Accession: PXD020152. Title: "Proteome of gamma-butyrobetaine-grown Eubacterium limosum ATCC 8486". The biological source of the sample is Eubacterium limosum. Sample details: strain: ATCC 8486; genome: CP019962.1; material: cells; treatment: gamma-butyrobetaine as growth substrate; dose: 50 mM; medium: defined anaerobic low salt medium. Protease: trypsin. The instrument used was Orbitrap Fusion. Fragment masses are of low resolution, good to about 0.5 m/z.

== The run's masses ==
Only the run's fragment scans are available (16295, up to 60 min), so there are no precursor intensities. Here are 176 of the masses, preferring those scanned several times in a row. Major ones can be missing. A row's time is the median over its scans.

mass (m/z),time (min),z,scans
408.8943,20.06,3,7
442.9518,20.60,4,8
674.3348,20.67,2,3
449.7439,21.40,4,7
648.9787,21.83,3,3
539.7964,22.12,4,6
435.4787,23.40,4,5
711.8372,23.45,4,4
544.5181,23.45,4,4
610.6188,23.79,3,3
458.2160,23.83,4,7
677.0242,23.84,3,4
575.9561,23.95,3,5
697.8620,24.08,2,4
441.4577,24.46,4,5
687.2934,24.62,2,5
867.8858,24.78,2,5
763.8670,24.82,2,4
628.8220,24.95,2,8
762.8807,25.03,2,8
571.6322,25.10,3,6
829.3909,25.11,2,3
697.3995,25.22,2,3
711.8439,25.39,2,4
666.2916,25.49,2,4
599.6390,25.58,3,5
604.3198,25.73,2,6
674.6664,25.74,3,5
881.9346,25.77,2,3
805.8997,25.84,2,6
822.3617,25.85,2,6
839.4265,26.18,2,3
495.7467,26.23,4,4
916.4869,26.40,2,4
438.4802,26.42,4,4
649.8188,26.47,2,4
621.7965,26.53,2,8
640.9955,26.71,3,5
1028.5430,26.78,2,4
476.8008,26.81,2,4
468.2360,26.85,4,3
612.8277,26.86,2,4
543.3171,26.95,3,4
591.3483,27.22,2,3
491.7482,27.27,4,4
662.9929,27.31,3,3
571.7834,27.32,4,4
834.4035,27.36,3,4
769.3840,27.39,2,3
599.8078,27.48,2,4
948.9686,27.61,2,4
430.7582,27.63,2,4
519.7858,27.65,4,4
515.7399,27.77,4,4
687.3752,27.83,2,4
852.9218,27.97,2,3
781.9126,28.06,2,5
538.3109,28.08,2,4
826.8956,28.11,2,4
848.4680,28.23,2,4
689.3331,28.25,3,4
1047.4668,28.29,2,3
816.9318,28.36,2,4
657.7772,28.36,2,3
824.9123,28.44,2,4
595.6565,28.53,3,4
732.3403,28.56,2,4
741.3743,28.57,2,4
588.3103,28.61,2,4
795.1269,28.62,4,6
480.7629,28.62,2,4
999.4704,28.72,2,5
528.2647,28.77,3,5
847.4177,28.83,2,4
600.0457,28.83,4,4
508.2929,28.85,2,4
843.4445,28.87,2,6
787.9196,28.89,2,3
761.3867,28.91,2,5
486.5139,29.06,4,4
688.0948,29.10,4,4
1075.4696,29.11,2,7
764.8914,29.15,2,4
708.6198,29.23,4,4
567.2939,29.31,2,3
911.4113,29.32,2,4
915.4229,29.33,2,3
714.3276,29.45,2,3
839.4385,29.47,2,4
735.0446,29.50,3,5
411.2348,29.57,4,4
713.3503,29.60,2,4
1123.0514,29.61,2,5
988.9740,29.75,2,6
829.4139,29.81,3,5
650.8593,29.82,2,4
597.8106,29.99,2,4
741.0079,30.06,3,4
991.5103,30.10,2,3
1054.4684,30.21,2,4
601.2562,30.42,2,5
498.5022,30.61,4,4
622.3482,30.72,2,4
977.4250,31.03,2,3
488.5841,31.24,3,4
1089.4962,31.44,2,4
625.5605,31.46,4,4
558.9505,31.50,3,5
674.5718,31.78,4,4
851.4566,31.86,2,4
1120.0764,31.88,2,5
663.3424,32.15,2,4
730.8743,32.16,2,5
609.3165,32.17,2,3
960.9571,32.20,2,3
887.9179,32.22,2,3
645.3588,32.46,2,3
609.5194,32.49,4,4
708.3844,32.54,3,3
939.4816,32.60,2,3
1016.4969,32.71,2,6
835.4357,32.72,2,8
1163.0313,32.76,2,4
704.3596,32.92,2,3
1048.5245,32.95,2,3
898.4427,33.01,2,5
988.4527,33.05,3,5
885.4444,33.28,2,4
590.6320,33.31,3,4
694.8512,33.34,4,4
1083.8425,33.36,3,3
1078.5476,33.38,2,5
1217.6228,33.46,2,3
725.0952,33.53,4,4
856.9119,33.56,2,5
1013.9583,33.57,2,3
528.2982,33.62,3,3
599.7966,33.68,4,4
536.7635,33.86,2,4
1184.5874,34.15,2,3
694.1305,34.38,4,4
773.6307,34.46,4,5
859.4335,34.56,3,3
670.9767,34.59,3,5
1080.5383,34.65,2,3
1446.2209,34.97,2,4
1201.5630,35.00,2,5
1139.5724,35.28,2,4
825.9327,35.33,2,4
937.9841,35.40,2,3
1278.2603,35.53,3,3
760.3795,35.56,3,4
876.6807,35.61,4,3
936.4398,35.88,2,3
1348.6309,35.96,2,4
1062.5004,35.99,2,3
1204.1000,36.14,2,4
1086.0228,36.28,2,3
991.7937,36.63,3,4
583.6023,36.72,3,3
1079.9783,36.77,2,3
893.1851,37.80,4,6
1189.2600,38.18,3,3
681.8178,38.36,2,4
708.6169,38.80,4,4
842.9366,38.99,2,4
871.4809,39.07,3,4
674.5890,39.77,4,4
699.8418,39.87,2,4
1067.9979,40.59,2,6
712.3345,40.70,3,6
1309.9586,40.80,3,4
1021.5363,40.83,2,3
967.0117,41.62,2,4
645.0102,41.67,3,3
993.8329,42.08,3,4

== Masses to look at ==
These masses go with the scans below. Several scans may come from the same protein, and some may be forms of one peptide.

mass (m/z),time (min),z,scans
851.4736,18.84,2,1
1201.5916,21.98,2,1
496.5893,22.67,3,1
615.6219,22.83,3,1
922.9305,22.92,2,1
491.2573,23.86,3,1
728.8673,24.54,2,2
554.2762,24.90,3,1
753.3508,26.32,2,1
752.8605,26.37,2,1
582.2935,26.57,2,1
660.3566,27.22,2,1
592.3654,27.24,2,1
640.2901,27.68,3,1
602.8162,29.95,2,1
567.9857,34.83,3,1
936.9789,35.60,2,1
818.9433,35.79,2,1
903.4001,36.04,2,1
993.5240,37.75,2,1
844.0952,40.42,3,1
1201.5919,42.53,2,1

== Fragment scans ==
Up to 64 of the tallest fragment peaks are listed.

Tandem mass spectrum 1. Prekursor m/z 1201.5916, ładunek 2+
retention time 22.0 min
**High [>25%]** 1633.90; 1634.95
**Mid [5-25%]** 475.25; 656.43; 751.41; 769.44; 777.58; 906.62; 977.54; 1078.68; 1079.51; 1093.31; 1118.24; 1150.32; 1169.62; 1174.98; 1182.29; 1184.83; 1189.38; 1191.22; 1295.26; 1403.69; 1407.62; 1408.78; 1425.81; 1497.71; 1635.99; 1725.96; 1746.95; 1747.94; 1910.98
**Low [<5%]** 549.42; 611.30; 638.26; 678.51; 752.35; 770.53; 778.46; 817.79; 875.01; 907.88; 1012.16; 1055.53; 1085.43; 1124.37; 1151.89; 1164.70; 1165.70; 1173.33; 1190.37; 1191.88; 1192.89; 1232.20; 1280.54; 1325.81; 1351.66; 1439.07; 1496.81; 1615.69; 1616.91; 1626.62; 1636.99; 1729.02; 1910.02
Candidate peptides: {"DYTLYLPTDELTAEVEAFVGR": "99%"}
Protein: Polyribonucleotide nucleotidyltransferase (pnp, A0AAC9QWQ6)
Identified fragments: [(475.25, "b4-H2O"), (549.42, "y5"), (638.26, "b5-H2O"), (656.43, "b5"), (678.51, "y6"), (751.41, "b6-H2O"), (752.35, "b6-H2O iso1"), (769.44, "b6"), (770.53, "b6 iso1"), (777.58, "y7"), (778.46, "y7 iso1"), (906.62, "y8"), (977.54, "y9"), (1012.16, "y18++"), (1078.68, "y10"), (1079.51, "y10 iso1"), (1191.88, "y11"), (1192.89, "y11 iso1"), (1425.81, "b12"), (1496.81, "b13"), (1616.91, "y15-NH3"), (1633.90, "y15"), (1634.95, "y15 iso1"), (1729.02, "y16-H2O"), (1746.95, "y16"), (1747.94, "y16 iso1"), (1910.02, "y17")]

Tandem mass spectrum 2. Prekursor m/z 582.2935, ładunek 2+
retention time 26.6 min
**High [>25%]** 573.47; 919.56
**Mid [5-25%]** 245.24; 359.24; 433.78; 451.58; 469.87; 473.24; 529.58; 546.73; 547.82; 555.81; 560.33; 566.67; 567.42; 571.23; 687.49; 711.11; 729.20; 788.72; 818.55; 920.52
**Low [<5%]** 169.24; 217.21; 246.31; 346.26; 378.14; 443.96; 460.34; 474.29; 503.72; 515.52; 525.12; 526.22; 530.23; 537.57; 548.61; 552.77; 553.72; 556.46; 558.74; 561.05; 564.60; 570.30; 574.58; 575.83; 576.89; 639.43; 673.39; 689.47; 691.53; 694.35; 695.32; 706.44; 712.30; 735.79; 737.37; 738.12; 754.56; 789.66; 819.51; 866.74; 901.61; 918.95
Candidate peptides: {"IMTMTINPDK": "99%"}
Protein: Polyribonucleotide nucleotidyltransferase (pnp, A0AAC9QWQ6)
Identified fragments: [(217.21, "a2"), (245.24, "b2"), (346.26, "b3"), (359.24, "y3"), (451.58, "y8-H2O++"), (473.24, "y4"), (474.29, "y4 iso1"), (560.33, "b5-H2O"), (573.47, "precursor-H2O++"), (673.39, "b6-H2O"), (687.49, "y6"), (691.53, "b6"), (818.55, "y7"), (819.51, "y7 iso1"), (901.61, "y8-H2O"), (919.56, "y8"), (920.52, "y8 iso1")]

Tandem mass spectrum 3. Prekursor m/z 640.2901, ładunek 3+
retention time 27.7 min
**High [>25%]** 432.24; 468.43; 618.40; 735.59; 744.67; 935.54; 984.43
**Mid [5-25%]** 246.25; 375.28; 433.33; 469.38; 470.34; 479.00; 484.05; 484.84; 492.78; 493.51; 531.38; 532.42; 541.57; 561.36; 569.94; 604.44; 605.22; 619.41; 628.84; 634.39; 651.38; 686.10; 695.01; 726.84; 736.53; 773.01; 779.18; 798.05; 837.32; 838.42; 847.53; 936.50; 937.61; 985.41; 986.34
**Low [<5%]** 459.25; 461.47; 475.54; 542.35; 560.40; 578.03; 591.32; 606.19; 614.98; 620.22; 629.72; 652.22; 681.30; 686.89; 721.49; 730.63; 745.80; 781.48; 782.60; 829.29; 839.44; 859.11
Candidate peptides: {"YMHQYNFPGYSVGEAR": "99%"}
Protein: Polyribonucleotide nucleotidyltransferase (pnp, A0AAC9QWQ6)
Identified fragments: [(246.25, "y2"), (375.28, "y3"), (432.24, "y4 or b3"), (468.43, "y9++"), (492.78, "b7++"), (531.38, "y5"), (541.57, "b8++"), (560.40, "b4"), (569.94, "b9++"), (618.40, "y6"), (619.41, "y6 iso1"), (651.38, "b10++"), (695.01, "b11++"), (735.59, "b12-H2O++ or y13-H2O++"), (744.67, "y13++ or b12++"), (773.01, "b13++"), (781.48, "y7"), (838.42, "y8"), (839.44, "y8 iso1"), (935.54, "y9"), (936.50, "y9 iso1"), (984.43, "b7"), (985.41, "b7 iso1")]

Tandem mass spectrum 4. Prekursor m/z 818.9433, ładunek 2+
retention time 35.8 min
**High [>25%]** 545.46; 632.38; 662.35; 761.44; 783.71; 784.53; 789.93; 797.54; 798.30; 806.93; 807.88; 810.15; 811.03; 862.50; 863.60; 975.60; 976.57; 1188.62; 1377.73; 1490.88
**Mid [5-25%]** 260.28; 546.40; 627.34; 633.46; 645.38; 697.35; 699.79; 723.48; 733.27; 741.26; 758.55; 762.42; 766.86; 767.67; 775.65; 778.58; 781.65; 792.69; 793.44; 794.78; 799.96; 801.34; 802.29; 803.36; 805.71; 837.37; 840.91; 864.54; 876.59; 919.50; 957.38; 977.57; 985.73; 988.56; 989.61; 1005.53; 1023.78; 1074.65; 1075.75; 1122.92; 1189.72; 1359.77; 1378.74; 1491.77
Candidate peptides: {"STLFNVLTESDAVIK": "99%"}
Protein: GTPase HflX (hflX, A0AAC9W4F2)
Identified fragments: [(260.28, "y2"), (545.46, "y5"), (546.40, "y5 iso1"), (632.38, "y6"), (633.46, "y6 iso1"), (645.38, "b6-NH3"), (662.35, "b6"), (761.44, "y7"), (762.42, "y7 iso1"), (810.15, "precursor-H2O++"), (862.50, "y8"), (863.60, "y8 iso1"), (876.59, "b8"), (975.60, "y9"), (976.57, "y9 iso1"), (988.56, "b9-NH3"), (1005.53, "b9"), (1074.65, "y10"), (1075.75, "y10 iso1"), (1188.62, "y11"), (1189.72, "y11 iso1"), (1359.77, "b13-H2O"), (1377.73, "b13"), (1378.74, "b13 iso1"), (1490.88, "b14"), (1491.77, "b14 iso1")]

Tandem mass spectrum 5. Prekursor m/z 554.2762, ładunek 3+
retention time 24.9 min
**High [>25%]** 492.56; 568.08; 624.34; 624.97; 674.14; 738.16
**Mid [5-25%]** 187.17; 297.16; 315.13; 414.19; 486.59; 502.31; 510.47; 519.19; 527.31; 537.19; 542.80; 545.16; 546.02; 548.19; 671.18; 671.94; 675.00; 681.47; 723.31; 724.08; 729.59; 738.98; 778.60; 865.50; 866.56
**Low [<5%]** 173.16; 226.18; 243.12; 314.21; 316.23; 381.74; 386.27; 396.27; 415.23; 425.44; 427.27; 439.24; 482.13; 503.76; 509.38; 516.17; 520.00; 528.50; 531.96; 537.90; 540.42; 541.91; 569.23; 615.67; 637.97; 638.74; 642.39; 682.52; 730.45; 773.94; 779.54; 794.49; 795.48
Candidate peptides: {"DAQVLDGLSNDTEKR": "99%"}
Protein: Polyribonucleotide nucleotidyltransferase (pnp, A0AAC9QWQ6)
Identified fragments: [(187.17, "b2"), (297.16, "b3-H2O"), (315.13, "b3"), (396.27, "b4-H2O"), (414.19, "b4"), (425.44, "y7++"), (486.59, "y13-H2O+++ or y13-NH3+++"), (492.56, "y13+++"), (510.47, "y9++"), (527.31, "b5"), (528.50, "b5 iso1"), (568.08, "y10++"), (624.34, "y11++"), (642.39, "b6"), (674.14, "y12++"), (738.16, "y13++")]

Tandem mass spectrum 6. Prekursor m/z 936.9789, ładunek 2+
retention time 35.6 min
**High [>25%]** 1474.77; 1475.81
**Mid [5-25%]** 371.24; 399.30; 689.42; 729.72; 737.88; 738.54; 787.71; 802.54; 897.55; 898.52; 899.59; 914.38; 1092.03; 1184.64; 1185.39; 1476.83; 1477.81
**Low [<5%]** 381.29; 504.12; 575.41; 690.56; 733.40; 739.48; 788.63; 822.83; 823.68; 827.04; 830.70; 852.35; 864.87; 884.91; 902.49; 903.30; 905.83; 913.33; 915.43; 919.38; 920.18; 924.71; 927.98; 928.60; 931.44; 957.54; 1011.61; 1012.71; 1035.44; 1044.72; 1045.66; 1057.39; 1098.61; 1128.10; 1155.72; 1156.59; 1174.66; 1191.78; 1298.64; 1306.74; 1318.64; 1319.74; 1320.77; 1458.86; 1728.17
Candidate peptides: {"EVAVPADFIEINAGNWK": "99%"}
Protein: Lipoprotein (B2M23_05380, A0AAC9W2G3)
Identified fragments: [(371.24, "a4"), (381.29, "b4-H2O"), (399.30, "b4"), (575.41, "y5"), (689.42, "y6"), (690.56, "y6 iso1"), (737.88, "y13++"), (787.71, "y14++"), (802.54, "y7"), (931.44, "y8"), (1044.72, "y9"), (1045.66, "y9 iso1"), (1174.66, "y10-NH3"), (1184.64, "b11"), (1191.78, "y10"), (1298.64, "b12"), (1306.74, "y11"), (1474.77, "y13"), (1475.81, "y13 iso1")]

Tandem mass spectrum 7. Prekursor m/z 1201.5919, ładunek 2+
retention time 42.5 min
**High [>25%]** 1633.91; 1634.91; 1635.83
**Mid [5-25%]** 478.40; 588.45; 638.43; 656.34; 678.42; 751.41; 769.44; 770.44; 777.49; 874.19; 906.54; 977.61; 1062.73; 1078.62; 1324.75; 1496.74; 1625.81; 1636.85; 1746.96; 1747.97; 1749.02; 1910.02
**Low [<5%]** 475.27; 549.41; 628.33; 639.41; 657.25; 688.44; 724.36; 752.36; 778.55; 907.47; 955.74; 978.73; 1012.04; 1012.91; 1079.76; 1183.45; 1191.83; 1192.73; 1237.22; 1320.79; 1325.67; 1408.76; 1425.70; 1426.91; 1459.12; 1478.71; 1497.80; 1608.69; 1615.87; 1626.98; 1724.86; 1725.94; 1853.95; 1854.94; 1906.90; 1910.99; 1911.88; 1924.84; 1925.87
The same precursor as scan 1, but 21 min later. Shared peaks include that scan's y8, y9, y10, y11, y15, y16, y17 and y18++.
Candidate peptides: {"DYTLYLPTDELTAEVEAFVGR": "99%"}
Protein: Polyribonucleotide nucleotidyltransferase (pnp, A0AAC9QWQ6)
Identified fragments: [(475.27, "b4-H2O"), (478.40, "y4"), (549.41, "y5"), (628.33, "a5"), (638.43, "b5-H2O"), (656.34, "b5"), (657.25, "b5 iso1"), (678.42, "y6"), (751.41, "b6-H2O"), (752.36, "b6-H2O iso1"), (769.44, "b6"), (770.44, "b6 iso1"), (777.49, "y7"), (778.55, "y7 iso1"), (874.19, "y16++"), (906.54, "y8"), (907.47, "y8 iso1"), (955.74, "y17++"), (977.61, "y9"), (978.73, "y9 iso1"), (1012.04, "y18++"), (1062.73, "y19++"), (1078.62, "y10"), (1079.76, "y10 iso1"), (1191.83, "y11"), (1320.79, "y12"), (1324.75, "b11"), (1325.67, "b11 iso1"), (1425.70, "b12"), (1478.71, "b13-H2O"), (1496.74, "b13"), (1497.80, "b13 iso1"), (1615.87, "y15-H2O"), (1625.81, "b14"), (1626.98, "b14 iso1"), (1633.91, "y15"), (1634.91, "y15 iso1"), (1724.86, "b15"), (1725.94, "b15 iso1"), (1746.96, "y16"), (1747.97, "y16 iso1"), (1853.95, "b16"), (1854.94, "b16 iso1"), (1906.90, "b17-H2O"), (1910.02, "y17"), (1910.99, "y17 iso1"), (1924.84, "b17"), (1925.87, "b17 iso1")]

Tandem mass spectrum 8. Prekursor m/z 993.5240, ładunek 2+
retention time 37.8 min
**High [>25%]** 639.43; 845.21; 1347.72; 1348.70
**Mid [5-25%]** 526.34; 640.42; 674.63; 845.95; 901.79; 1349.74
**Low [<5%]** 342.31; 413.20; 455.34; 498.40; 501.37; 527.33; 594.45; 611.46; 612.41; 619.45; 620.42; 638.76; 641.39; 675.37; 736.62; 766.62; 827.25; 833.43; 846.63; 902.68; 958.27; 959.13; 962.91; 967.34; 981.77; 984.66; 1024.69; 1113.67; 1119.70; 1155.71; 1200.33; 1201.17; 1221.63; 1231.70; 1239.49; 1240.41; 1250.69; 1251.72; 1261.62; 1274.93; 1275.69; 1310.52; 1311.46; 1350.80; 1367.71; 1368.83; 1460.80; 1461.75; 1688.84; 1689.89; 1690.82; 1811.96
Candidate peptides: {"ALLPMIPPEEEFPYAIR": "99%"}
Protein: Polyribonucleotide nucleotidyltransferase (pnp, A0AAC9QWQ6)
Identified fragments: [(342.31, "y3-NH3"), (526.34, "b5"), (527.33, "b5 iso1"), (611.46, "a6"), (619.45, "y5"), (620.42, "y5 iso1"), (639.43, "b6"), (640.42, "b6 iso1"), (674.63, "y11++"), (845.21, "y14++"), (901.79, "y15++"), (1250.69, "y10"), (1251.72, "y10 iso1"), (1347.72, "y11"), (1348.70, "y11 iso1"), (1367.71, "b12"), (1368.83, "b12 iso1"), (1460.80, "y12"), (1461.75, "y12 iso1"), (1688.84, "y14"), (1689.89, "y14 iso1"), (1811.96, "b16")]

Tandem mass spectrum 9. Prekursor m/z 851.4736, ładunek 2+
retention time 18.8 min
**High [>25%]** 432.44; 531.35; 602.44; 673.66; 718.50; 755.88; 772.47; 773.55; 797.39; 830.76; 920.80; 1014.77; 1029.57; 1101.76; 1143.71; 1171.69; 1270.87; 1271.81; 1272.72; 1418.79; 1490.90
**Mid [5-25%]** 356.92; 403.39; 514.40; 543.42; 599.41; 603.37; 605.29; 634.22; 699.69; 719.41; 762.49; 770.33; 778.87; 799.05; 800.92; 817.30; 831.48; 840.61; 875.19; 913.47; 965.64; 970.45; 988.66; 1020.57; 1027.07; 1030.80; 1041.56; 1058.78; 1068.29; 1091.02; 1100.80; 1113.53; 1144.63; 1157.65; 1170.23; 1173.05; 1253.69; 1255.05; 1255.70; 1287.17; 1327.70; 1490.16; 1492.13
Candidate peptides: {"IVAFQEEIVAAVGVEK": "99%"}
Protein: Polyribonucleotide nucleotidyltransferase (pnp, A0AAC9QWQ6)
Identified fragments: [(403.39, "a4"), (432.44, "y4"), (514.40, "y5-NH3"), (531.35, "y5"), (602.44, "y6"), (603.37, "y6 iso1"), (673.66, "y7"), (772.47, "y8"), (773.55, "y8 iso1"), (817.30, "b7"), (913.47, "b8-NH3"), (1014.77, "y10"), (1029.57, "b9"), (1100.80, "b10"), (1143.71, "y11"), (1144.63, "y11 iso1"), (1171.69, "b11"), (1253.69, "b12-NH3 or y12-H2O"), (1270.87, "b12"), (1271.81, "y12"), (1272.72, "y12 iso1"), (1327.70, "b13"), (1418.79, "y13")]

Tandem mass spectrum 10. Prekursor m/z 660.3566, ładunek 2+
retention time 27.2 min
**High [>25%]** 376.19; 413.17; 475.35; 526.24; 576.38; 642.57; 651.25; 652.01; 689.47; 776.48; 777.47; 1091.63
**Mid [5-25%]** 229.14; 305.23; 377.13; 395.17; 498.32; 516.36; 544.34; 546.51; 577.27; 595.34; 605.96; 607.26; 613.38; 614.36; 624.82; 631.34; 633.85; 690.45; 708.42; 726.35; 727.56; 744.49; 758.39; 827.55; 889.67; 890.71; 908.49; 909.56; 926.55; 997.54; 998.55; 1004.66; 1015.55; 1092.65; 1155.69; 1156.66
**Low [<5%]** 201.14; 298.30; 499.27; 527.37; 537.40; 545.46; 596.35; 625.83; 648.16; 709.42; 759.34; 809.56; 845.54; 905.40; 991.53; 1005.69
Candidate peptides: {"EVSDLSLTVAGTK": "99%"}
Protein: Polyribonucleotide nucleotidyltransferase (pnp, A0AAC9QWQ6)
Identified fragments: [(201.14, "a2"), (229.14, "b2"), (298.30, "b3-H2O"), (305.23, "y3"), (376.19, "y4"), (377.13, "y4 iso1"), (413.17, "b4-H2O"), (475.35, "y5"), (516.36, "a5"), (526.24, "b5-H2O"), (527.37, "b5-H2O iso1"), (544.34, "b5"), (545.46, "b5 iso1"), (546.51, "y11++"), (576.38, "y6"), (577.27, "y6 iso1"), (613.38, "b6-H2O"), (631.34, "b6"), (651.25, "precursor-H2O++"), (689.47, "y7"), (690.45, "y7 iso1"), (726.35, "b7-H2O"), (744.49, "b7"), (758.39, "y8-H2O"), (759.34, "y8-H2O iso1"), (776.48, "y8"), (777.47, "y8 iso1"), (827.55, "b8-H2O"), (845.54, "b8"), (889.67, "y9"), (890.71, "y9 iso1"), (926.55, "b9-H2O"), (997.54, "b10-H2O"), (1004.66, "y10"), (1005.69, "y10 iso1"), (1015.55, "b10"), (1091.63, "y11"), (1092.65, "y11 iso1"), (1155.69, "b12-H2O")]

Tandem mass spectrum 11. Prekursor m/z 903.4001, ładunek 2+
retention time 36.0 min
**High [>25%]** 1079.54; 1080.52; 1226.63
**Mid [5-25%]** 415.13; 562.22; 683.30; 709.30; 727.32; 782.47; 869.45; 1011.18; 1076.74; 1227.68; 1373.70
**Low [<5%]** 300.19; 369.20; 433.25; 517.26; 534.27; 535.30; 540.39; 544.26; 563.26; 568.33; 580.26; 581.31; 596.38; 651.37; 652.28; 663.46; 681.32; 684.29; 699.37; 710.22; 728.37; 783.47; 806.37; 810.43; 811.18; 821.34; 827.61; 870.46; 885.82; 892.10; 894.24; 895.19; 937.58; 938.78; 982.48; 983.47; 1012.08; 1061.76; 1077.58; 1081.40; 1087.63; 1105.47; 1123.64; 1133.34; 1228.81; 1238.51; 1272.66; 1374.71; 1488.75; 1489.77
Candidate peptides: {"EGMDFFPLSVDYEEK": "99%"}
Protein: Polyribonucleotide nucleotidyltransferase (pnp, A0AAC9QWQ6)
Identified fragments: [(415.13, "b4-H2O"), (562.22, "b5-H2O"), (568.33, "y4"), (580.26, "b5"), (581.31, "b5 iso1"), (683.30, "y5"), (684.29, "y5 iso1"), (709.30, "b6-H2O"), (710.22, "b6-H2O iso1"), (727.32, "b6"), (728.37, "b6 iso1"), (782.47, "y6"), (783.47, "y6 iso1"), (806.37, "b7-H2O"), (869.45, "y7"), (870.46, "y7 iso1"), (937.58, "b8"), (938.78, "b8 iso1"), (982.48, "y8"), (983.47, "y8 iso1"), (1079.54, "y9"), (1080.52, "y9 iso1"), (1123.64, "b10"), (1226.63, "y10"), (1227.68, "y10 iso1"), (1238.51, "b11"), (1488.75, "y12"), (1489.77, "y12 iso1")]

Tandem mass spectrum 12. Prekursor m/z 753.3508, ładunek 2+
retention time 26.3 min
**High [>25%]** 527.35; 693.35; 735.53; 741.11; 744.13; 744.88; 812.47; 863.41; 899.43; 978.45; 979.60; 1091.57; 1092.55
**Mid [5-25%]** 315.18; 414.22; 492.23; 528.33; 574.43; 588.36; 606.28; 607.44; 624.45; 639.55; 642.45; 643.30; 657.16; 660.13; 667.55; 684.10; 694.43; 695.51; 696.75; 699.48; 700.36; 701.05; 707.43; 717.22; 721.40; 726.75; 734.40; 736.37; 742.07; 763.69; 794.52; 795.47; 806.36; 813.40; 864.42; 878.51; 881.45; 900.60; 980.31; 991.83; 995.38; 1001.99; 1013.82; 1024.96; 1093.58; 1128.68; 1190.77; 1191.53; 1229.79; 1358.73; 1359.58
Candidate peptides: {"DAQVLDGLSNDTEK picked at isotope +1": "70%", "DAQVLDGLSN(deam)DTEK": "5%"}
Protein: Polyribonucleotide nucleotidyltransferase (pnp, A0AAC9QWQ6), if the peptide is right
Identified fragments under the best match: [(315.18, "b3"), (414.22, "b4"), (492.23, "y4"), (527.35, "b5"), (528.33, "b5 iso1"), (588.36, "y5-H2O"), (606.28, "y5"), (624.45, "b6-H2O"), (642.45, "b6"), (643.30, "b6 iso1"), (660.13, "y12++"), (693.35, "y6"), (694.43, "y6 iso1"), (699.48, "b7"), (744.13, "precursor-H2O++"), (794.52, "b8-H2O"), (795.47, "b8-NH3"), (806.36, "y7"), (812.47, "b8"), (813.40, "b8 iso1"), (863.41, "y8"), (864.42, "y8 iso1"), (881.45, "b9-H2O"), (899.43, "b9"), (900.60, "b9 iso1"), (978.45, "y9"), (979.60, "y9 iso1"), (995.38, "b10-H2O"), (1091.57, "y10"), (1128.68, "b11"), (1190.77, "y11"), (1229.79, "b12"), (1358.73, "b13"), (1359.58, "b13 iso1")]

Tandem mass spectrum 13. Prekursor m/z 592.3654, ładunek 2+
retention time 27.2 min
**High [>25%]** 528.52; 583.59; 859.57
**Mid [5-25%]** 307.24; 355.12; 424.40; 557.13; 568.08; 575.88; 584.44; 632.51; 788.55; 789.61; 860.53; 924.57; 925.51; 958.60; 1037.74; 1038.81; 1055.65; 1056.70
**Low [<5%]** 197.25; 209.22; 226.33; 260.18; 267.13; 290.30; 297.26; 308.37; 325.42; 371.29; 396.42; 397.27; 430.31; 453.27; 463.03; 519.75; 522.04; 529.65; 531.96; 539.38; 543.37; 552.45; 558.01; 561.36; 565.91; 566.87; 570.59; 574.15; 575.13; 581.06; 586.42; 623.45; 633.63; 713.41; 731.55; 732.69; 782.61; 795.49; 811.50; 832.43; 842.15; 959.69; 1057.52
Candidate peptides: {"KPVAGVAMGLIK": "99%"}
Protein: Polyribonucleotide nucleotidyltransferase (pnp, A0AAC9QWQ6)
Identified fragments: [(209.22, "b2-NH3"), (226.33, "b2"), (260.18, "y2"), (297.26, "a3"), (307.24, "b3-H2O"), (396.42, "b4"), (453.27, "b5"), (528.52, "y11++"), (543.37, "y5-H2O"), (552.45, "b6"), (561.36, "y5"), (583.59, "precursor-H2O++"), (623.45, "b7"), (632.51, "y6"), (633.63, "y6 iso1"), (731.55, "y7"), (732.69, "y7 iso1"), (788.55, "y8"), (789.61, "y8 iso1"), (811.50, "b9"), (859.57, "y9"), (860.53, "y9 iso1"), (924.57, "b10"), (958.60, "y10"), (959.69, "y10 iso1"), (1037.74, "b11"), (1055.65, "y11"), (1056.70, "y11 iso1")]

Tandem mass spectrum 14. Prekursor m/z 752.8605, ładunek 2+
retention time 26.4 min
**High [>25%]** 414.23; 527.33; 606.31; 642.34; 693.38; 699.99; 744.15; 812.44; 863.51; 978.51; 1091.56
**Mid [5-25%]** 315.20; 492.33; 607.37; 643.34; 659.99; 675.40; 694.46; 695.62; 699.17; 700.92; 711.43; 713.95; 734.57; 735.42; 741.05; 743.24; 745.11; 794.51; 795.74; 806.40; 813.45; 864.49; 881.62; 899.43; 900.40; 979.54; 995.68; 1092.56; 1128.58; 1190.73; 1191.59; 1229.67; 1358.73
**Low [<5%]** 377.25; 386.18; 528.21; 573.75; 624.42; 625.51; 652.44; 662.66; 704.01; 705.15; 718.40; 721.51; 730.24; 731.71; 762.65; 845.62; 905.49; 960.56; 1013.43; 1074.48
Compared with scan 5, the neutral mass is about 156.10 Da lighter. The peaks in common include scan 5's b3, b4, b5 and b6. Shifted by that mass, divided by the ion's charge: that scan's y13++ to 659.99 (y12++ here).
Candidate peptides: {"DAQVLDGLSNDTEK": "99%"}
Protein: Polyribonucleotide nucleotidyltransferase (pnp, A0AAC9QWQ6)
Identified fragments: [(315.20, "b3"), (377.25, "y3"), (386.18, "a4"), (414.23, "b4"), (492.33, "y4"), (527.33, "b5"), (528.21, "b5 iso1"), (606.31, "y5"), (607.37, "y5 iso1"), (624.42, "b6-H2O"), (642.34, "b6"), (643.34, "b6 iso1"), (659.99, "y12++"), (675.40, "y6-H2O"), (693.38, "y6"), (694.46, "y6 iso1"), (744.15, "precursor-H2O++"), (794.51, "b8-H2O"), (806.40, "y7"), (812.44, "b8"), (813.45, "b8 iso1"), (863.51, "y8"), (864.49, "y8 iso1"), (899.43, "b9"), (900.40, "b9 iso1"), (960.56, "y9-H2O"), (978.51, "y9"), (979.54, "y9 iso1"), (1013.43, "b10"), (1074.48, "y10-NH3"), (1091.56, "y10"), (1092.56, "y10 iso1"), (1128.58, "b11"), (1190.73, "y11"), (1191.59, "y11 iso1"), (1229.67, "b12"), (1358.73, "b13")]

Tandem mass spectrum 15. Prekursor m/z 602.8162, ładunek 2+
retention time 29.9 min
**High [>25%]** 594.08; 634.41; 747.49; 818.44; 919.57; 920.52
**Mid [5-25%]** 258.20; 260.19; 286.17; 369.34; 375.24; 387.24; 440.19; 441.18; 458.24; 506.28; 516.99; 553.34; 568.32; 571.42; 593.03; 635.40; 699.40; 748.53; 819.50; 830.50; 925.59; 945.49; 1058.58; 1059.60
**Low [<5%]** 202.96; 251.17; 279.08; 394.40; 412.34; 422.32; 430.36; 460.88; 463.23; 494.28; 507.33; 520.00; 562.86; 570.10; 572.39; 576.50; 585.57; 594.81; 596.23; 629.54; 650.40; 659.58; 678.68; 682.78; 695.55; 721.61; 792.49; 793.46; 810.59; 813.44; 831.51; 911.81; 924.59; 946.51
Candidate peptides: {"DGITAIQMDIK": "99%"}
Protein: Polyribonucleotide nucleotidyltransferase (pnp, A0AAC9QWQ6)
Identified fragments: [(258.20, "a3"), (260.19, "y2"), (286.17, "b3"), (369.34, "b4-H2O"), (375.24, "y3"), (387.24, "b4"), (440.19, "b5-H2O"), (458.24, "b5"), (506.28, "y4"), (507.33, "y4 iso1"), (516.99, "y9++"), (553.34, "b6-H2O"), (571.42, "b6"), (572.39, "b6 iso1"), (594.08, "precursor-H2O++"), (634.41, "y5"), (635.40, "y5 iso1"), (699.40, "b7"), (747.49, "y6"), (748.53, "y6 iso1"), (813.44, "b8-NH3"), (818.44, "y7"), (819.50, "y7 iso1"), (830.50, "b8"), (831.51, "b8 iso1"), (919.57, "y8"), (920.52, "y8 iso1"), (945.49, "b9"), (946.51, "b9 iso1"), (1058.58, "b10"), (1059.60, "b10 iso1")]

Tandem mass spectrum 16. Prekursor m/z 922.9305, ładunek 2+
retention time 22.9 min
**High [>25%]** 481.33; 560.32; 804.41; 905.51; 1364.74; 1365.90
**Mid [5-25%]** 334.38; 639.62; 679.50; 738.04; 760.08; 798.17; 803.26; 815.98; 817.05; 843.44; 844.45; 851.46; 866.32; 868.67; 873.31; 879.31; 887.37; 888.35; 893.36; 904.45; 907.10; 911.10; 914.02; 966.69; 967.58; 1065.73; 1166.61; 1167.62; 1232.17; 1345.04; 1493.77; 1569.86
Candidate peptides: {"ITHEPTGMVVTC(cam)QDEK": "99%"}
Protein: Peptide chain release factor 1 (prfA, A0AAC9QTY3)
Identified fragments: [(334.38, "b3-H2O"), (481.33, "b4"), (560.32, "b5-H2O"), (679.50, "b6 or y5"), (815.98, "y14++"), (879.31, "y7"), (914.02, "precursor-H2O++"), (966.69, "b9"), (1065.73, "b10"), (1166.61, "y10"), (1167.62, "y10 iso1"), (1364.74, "y12"), (1365.90, "y12 iso1"), (1493.77, "y13"), (1569.86, "b14")]

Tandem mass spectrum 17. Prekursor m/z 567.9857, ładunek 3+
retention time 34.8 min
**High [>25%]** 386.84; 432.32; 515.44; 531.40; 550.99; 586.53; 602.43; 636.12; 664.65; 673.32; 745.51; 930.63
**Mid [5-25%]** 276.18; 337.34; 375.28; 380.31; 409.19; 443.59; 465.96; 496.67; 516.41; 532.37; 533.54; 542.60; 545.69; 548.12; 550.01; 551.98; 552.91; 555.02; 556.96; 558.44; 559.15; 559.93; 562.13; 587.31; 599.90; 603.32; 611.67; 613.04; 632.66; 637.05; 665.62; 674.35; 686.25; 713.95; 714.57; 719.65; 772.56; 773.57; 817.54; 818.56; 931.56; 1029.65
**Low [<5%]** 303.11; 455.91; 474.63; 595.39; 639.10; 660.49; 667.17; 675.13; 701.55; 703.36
The same neutral mass as scan 9, at another charge, but 16 min later. Shared peaks include that scan's b7, b9, y4, y5, y6, y7 and y8.
Candidate peptides: {"IVAFQEEIVAAVGVEK": "99%"}
Protein: Polyribonucleotide nucleotidyltransferase (pnp, A0AAC9QWQ6)
Identified fragments: [(276.18, "y2"), (337.34, "y7++"), (375.28, "y3"), (386.84, "y8++"), (432.32, "y4"), (443.59, "y9++"), (465.96, "b8++"), (515.44, "b9++"), (531.40, "y5"), (532.37, "y5 iso1"), (550.99, "b10++"), (562.13, "precursor-H2O+++"), (586.53, "b11++"), (602.43, "y6"), (603.32, "y6 iso1"), (636.12, "b12++"), (664.65, "b13++"), (673.32, "y7"), (674.35, "y7 iso1"), (713.95, "b14++"), (745.51, "y14++"), (772.56, "y8"), (817.54, "b7"), (818.56, "b7 iso1"), (930.63, "b8"), (931.56, "b8 iso1"), (1029.65, "b9")]

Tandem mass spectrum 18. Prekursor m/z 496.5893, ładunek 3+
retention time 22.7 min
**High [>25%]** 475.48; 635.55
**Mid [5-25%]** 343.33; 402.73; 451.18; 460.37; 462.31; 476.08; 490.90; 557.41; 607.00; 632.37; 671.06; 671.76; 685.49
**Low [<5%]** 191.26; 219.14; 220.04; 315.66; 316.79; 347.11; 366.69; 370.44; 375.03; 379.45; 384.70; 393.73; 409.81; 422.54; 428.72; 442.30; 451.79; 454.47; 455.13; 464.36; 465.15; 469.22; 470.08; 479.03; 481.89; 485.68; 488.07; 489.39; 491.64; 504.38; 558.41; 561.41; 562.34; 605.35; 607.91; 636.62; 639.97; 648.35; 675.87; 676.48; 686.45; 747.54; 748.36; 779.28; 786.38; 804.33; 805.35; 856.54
Candidate peptides: {"M(ox)AGVRPEVAGEIDK": "99%"}
Protein: DUF8180 domain-containing protein (B2M23_08430, A0AAC9QTW2)
Identified fragments: [(219.14, "b2"), (428.72, "b8++"), (464.36, "b9++"), (490.90, "precursor-H2O+++"), (561.41, "y5"), (607.00, "y11++"), (632.37, "y6"), (635.55, "y12++"), (671.06, "y13++"), (856.54, "b8")]

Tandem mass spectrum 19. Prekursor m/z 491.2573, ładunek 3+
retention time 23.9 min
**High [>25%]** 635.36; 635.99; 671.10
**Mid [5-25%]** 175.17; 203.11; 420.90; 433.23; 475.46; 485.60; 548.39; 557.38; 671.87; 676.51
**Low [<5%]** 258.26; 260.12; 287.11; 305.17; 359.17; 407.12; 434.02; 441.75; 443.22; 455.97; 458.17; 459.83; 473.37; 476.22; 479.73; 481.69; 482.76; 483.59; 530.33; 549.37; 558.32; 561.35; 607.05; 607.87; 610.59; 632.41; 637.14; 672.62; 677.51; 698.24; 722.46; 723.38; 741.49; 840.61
Against scan 18, this peptide measures about 16.00 Da lighter. The peaks in common include scan 18's y5, y6, y11++, y12++ and y13++. Moved by the same mass, divided by the ion's charge: that scan's b2 to 203.11, b8++ to 420.90.
Candidate peptides: {"MAGVRPEVAGEIDK": "99%"}
Protein: DUF8180 domain-containing protein (B2M23_08430, A0AAC9QTW2)
Identified fragments: [(175.17, "a2"), (203.11, "b2"), (420.90, "b8++"), (548.39, "y10-H2O++"), (557.38, "y10++"), (561.35, "y5"), (607.05, "y11++"), (632.41, "y6"), (635.36, "y12++"), (671.10, "y13++"), (723.38, "b7-H2O")]

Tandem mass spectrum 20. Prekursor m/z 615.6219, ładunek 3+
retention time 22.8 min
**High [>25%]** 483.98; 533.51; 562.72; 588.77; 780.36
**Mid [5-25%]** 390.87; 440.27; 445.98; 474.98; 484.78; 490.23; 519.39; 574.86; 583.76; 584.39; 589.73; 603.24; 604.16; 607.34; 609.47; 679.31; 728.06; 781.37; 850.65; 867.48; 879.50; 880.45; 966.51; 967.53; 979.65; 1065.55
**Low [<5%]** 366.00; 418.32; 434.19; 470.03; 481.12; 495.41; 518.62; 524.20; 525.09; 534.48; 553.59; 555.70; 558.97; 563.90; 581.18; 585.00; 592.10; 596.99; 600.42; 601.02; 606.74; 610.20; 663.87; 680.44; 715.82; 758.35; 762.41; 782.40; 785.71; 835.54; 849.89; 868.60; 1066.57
Same neutral mass as scan 16, in a different charge state and at about the same time. Shared peaks include that scan's b9, b10 and y7.
Candidate peptides: {"ITHEPTGMVVTC(cam)QDEK": "99%"}
Protein: Peptide chain release factor 1 (prfA, A0AAC9QTY3)
Identified fragments: [(390.87, "y6++"), (434.19, "b8++"), (440.27, "y7++"), (483.98, "b9++"), (519.39, "y4"), (533.51, "b10++"), (583.76, "y10++ or b11++"), (663.87, "b12++"), (679.31, "y5"), (680.44, "y5 iso1"), (780.36, "y6"), (781.37, "y6 iso1"), (849.89, "b15++"), (867.48, "b8"), (868.60, "b8 iso1"), (879.50, "y7"), (966.51, "b9"), (967.53, "b9 iso1"), (1065.55, "b10"), (1066.57, "b10 iso1")]

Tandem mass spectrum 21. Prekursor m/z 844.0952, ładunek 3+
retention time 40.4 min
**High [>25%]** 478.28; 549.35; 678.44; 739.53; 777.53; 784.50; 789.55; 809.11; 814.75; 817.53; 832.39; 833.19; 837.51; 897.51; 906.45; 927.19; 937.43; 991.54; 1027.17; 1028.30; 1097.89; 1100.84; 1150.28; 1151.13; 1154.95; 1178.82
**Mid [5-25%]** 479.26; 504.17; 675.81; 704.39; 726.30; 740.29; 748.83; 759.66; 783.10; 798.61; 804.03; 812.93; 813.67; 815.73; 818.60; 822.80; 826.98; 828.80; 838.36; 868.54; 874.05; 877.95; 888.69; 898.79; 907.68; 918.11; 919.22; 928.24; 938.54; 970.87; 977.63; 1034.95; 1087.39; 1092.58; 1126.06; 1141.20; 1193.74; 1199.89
Against scan 7, this peptide measures about 128.09 Da heavier. The peaks in common include scan 7's y4, y5, y6, y8, y9 and y16++. Shifted by that mass: that scan's b5 to 784.50 (b6 here), b6 to 897.51 (b7 here).
Candidate peptides: {"KDYTLYLPTDELTAEVEAFVGR": "99%"}
Protein: Polyribonucleotide nucleotidyltransferase (pnp, A0AAC9QWQ6)
Identified fragments: [(478.28, "y4"), (479.26, "y4 iso1"), (549.35, "y5"), (678.44, "y6"), (777.53, "y7 or b13++"), (784.50, "b6"), (812.93, "b14++"), (817.53, "y15++"), (874.05, "y16++"), (897.51, "b7"), (906.45, "y8"), (918.11, "b16-H2O++"), (927.19, "b16++"), (977.63, "y9"), (991.54, "b17++"), (1027.17, "b18++"), (1100.84, "b19++"), (1141.20, "b20-H2O++"), (1150.28, "b20++"), (1178.82, "b21++")]

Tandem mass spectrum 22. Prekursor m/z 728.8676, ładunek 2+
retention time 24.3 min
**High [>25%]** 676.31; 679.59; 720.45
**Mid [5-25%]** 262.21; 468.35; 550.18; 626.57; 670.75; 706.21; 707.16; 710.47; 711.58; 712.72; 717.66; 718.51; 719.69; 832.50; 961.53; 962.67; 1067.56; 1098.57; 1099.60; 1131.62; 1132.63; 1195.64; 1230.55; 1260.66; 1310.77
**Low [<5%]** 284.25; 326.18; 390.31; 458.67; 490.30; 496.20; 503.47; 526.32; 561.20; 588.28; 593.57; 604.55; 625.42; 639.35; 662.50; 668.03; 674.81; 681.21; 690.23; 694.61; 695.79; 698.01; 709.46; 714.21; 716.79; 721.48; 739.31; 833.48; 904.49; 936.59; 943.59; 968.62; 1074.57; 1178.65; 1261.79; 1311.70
Candidate peptides: {"VPEGLENNTLQDK": "99%"}
Protein: Lipoprotein (B2M23_05380, A0AAC9W2G3)
Identified fragments: [(262.21, "y2"), (326.18, "b3"), (390.31, "y3"), (468.35, "a5"), (496.20, "b5"), (503.47, "y4"), (625.42, "b6"), (679.59, "y12++"), (718.51, "y6"), (739.31, "b7"), (832.50, "y7"), (833.48, "y7 iso1"), (936.59, "b9-H2O"), (943.59, "y8-H2O"), (961.53, "y8"), (962.67, "y8 iso1"), (1067.56, "b10"), (1074.57, "y9"), (1131.62, "y10"), (1132.63, "y10 iso1"), (1178.65, "b11-NH3"), (1195.64, "b11"), (1260.66, "y11"), (1261.79, "y11 iso1"), (1310.77, "b12"), (1311.70, "b12 iso1")]

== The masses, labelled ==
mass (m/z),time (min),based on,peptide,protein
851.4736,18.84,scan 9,IVAFQEEIVAAVGVEK,pnp
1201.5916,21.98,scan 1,DYTLYLPTDELTAEVEAFVGR,pnp
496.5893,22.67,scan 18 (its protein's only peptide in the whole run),M(ox)AGVRPEVAGEIDK,DUF8180 domain-containing protein (A0AAC9QTW2) (rests on one peptide)
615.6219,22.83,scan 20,ITHEPTGMVVTC(cam)QDEK,prfA
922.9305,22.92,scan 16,ITHEPTGMVVTC(cam)QDEK,prfA
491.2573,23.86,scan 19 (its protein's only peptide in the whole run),MAGVRPEVAGEIDK,DUF8180 domain-containing protein (A0AAC9QTW2) (rests on one peptide)
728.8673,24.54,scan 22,VPEGLENNTLQDK,Lipoprotein (A0AAC9W2G3)
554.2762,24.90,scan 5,DAQVLDGLSNDTEKR,pnp
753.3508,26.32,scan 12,DAQVLDGLSNDTEK picked at isotope +1 (uncertain),"pnp, if the peptide is right"
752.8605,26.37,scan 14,DAQVLDGLSNDTEK,pnp
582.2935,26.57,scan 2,IMTMTINPDK,pnp
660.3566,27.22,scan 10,EVSDLSLTVAGTK,pnp
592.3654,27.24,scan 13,KPVAGVAMGLIK,pnp
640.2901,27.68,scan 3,YMHQYNFPGYSVGEAR,pnp
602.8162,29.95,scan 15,DGITAIQMDIK,pnp
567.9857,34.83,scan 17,IVAFQEEIVAAVGVEK,pnp
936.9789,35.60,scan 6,EVAVPADFIEINAGNWK,Lipoprotein (A0AAC9W2G3)
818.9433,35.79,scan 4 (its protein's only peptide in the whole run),STLFNVLTESDAVIK,hflX (rests on one peptide)
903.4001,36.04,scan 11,EGMDFFPLSVDYEEK,pnp
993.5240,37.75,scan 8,ALLPMIPPEEEFPYAIR,pnp
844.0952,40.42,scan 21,KDYTLYLPTDELTAEVEAFVGR,pnp
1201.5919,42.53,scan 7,DYTLYLPTDELTAEVEAFVGR,pnp

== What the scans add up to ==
- Scans 1, 2, 3, 5, 7, 8, 9, 10, 11, 13, 14, 15, 17 and 21: 12 peptides of Polyribonucleotide nucleotidyltransferase (pnp, A0AAC9QWQ6). These scans cover residues 49-63, 168-180, 212-249, 357-387, 406-422, 455-466, 496-506 and 551-560 of its 692 residues. Scan 12 may belong here too.
- Scans 6 and 22: 2 peptides of Lipoprotein (B2M23_05380, A0AAC9W2G3). These scans cover residues 56-72 and 114-126 of its 158 residues.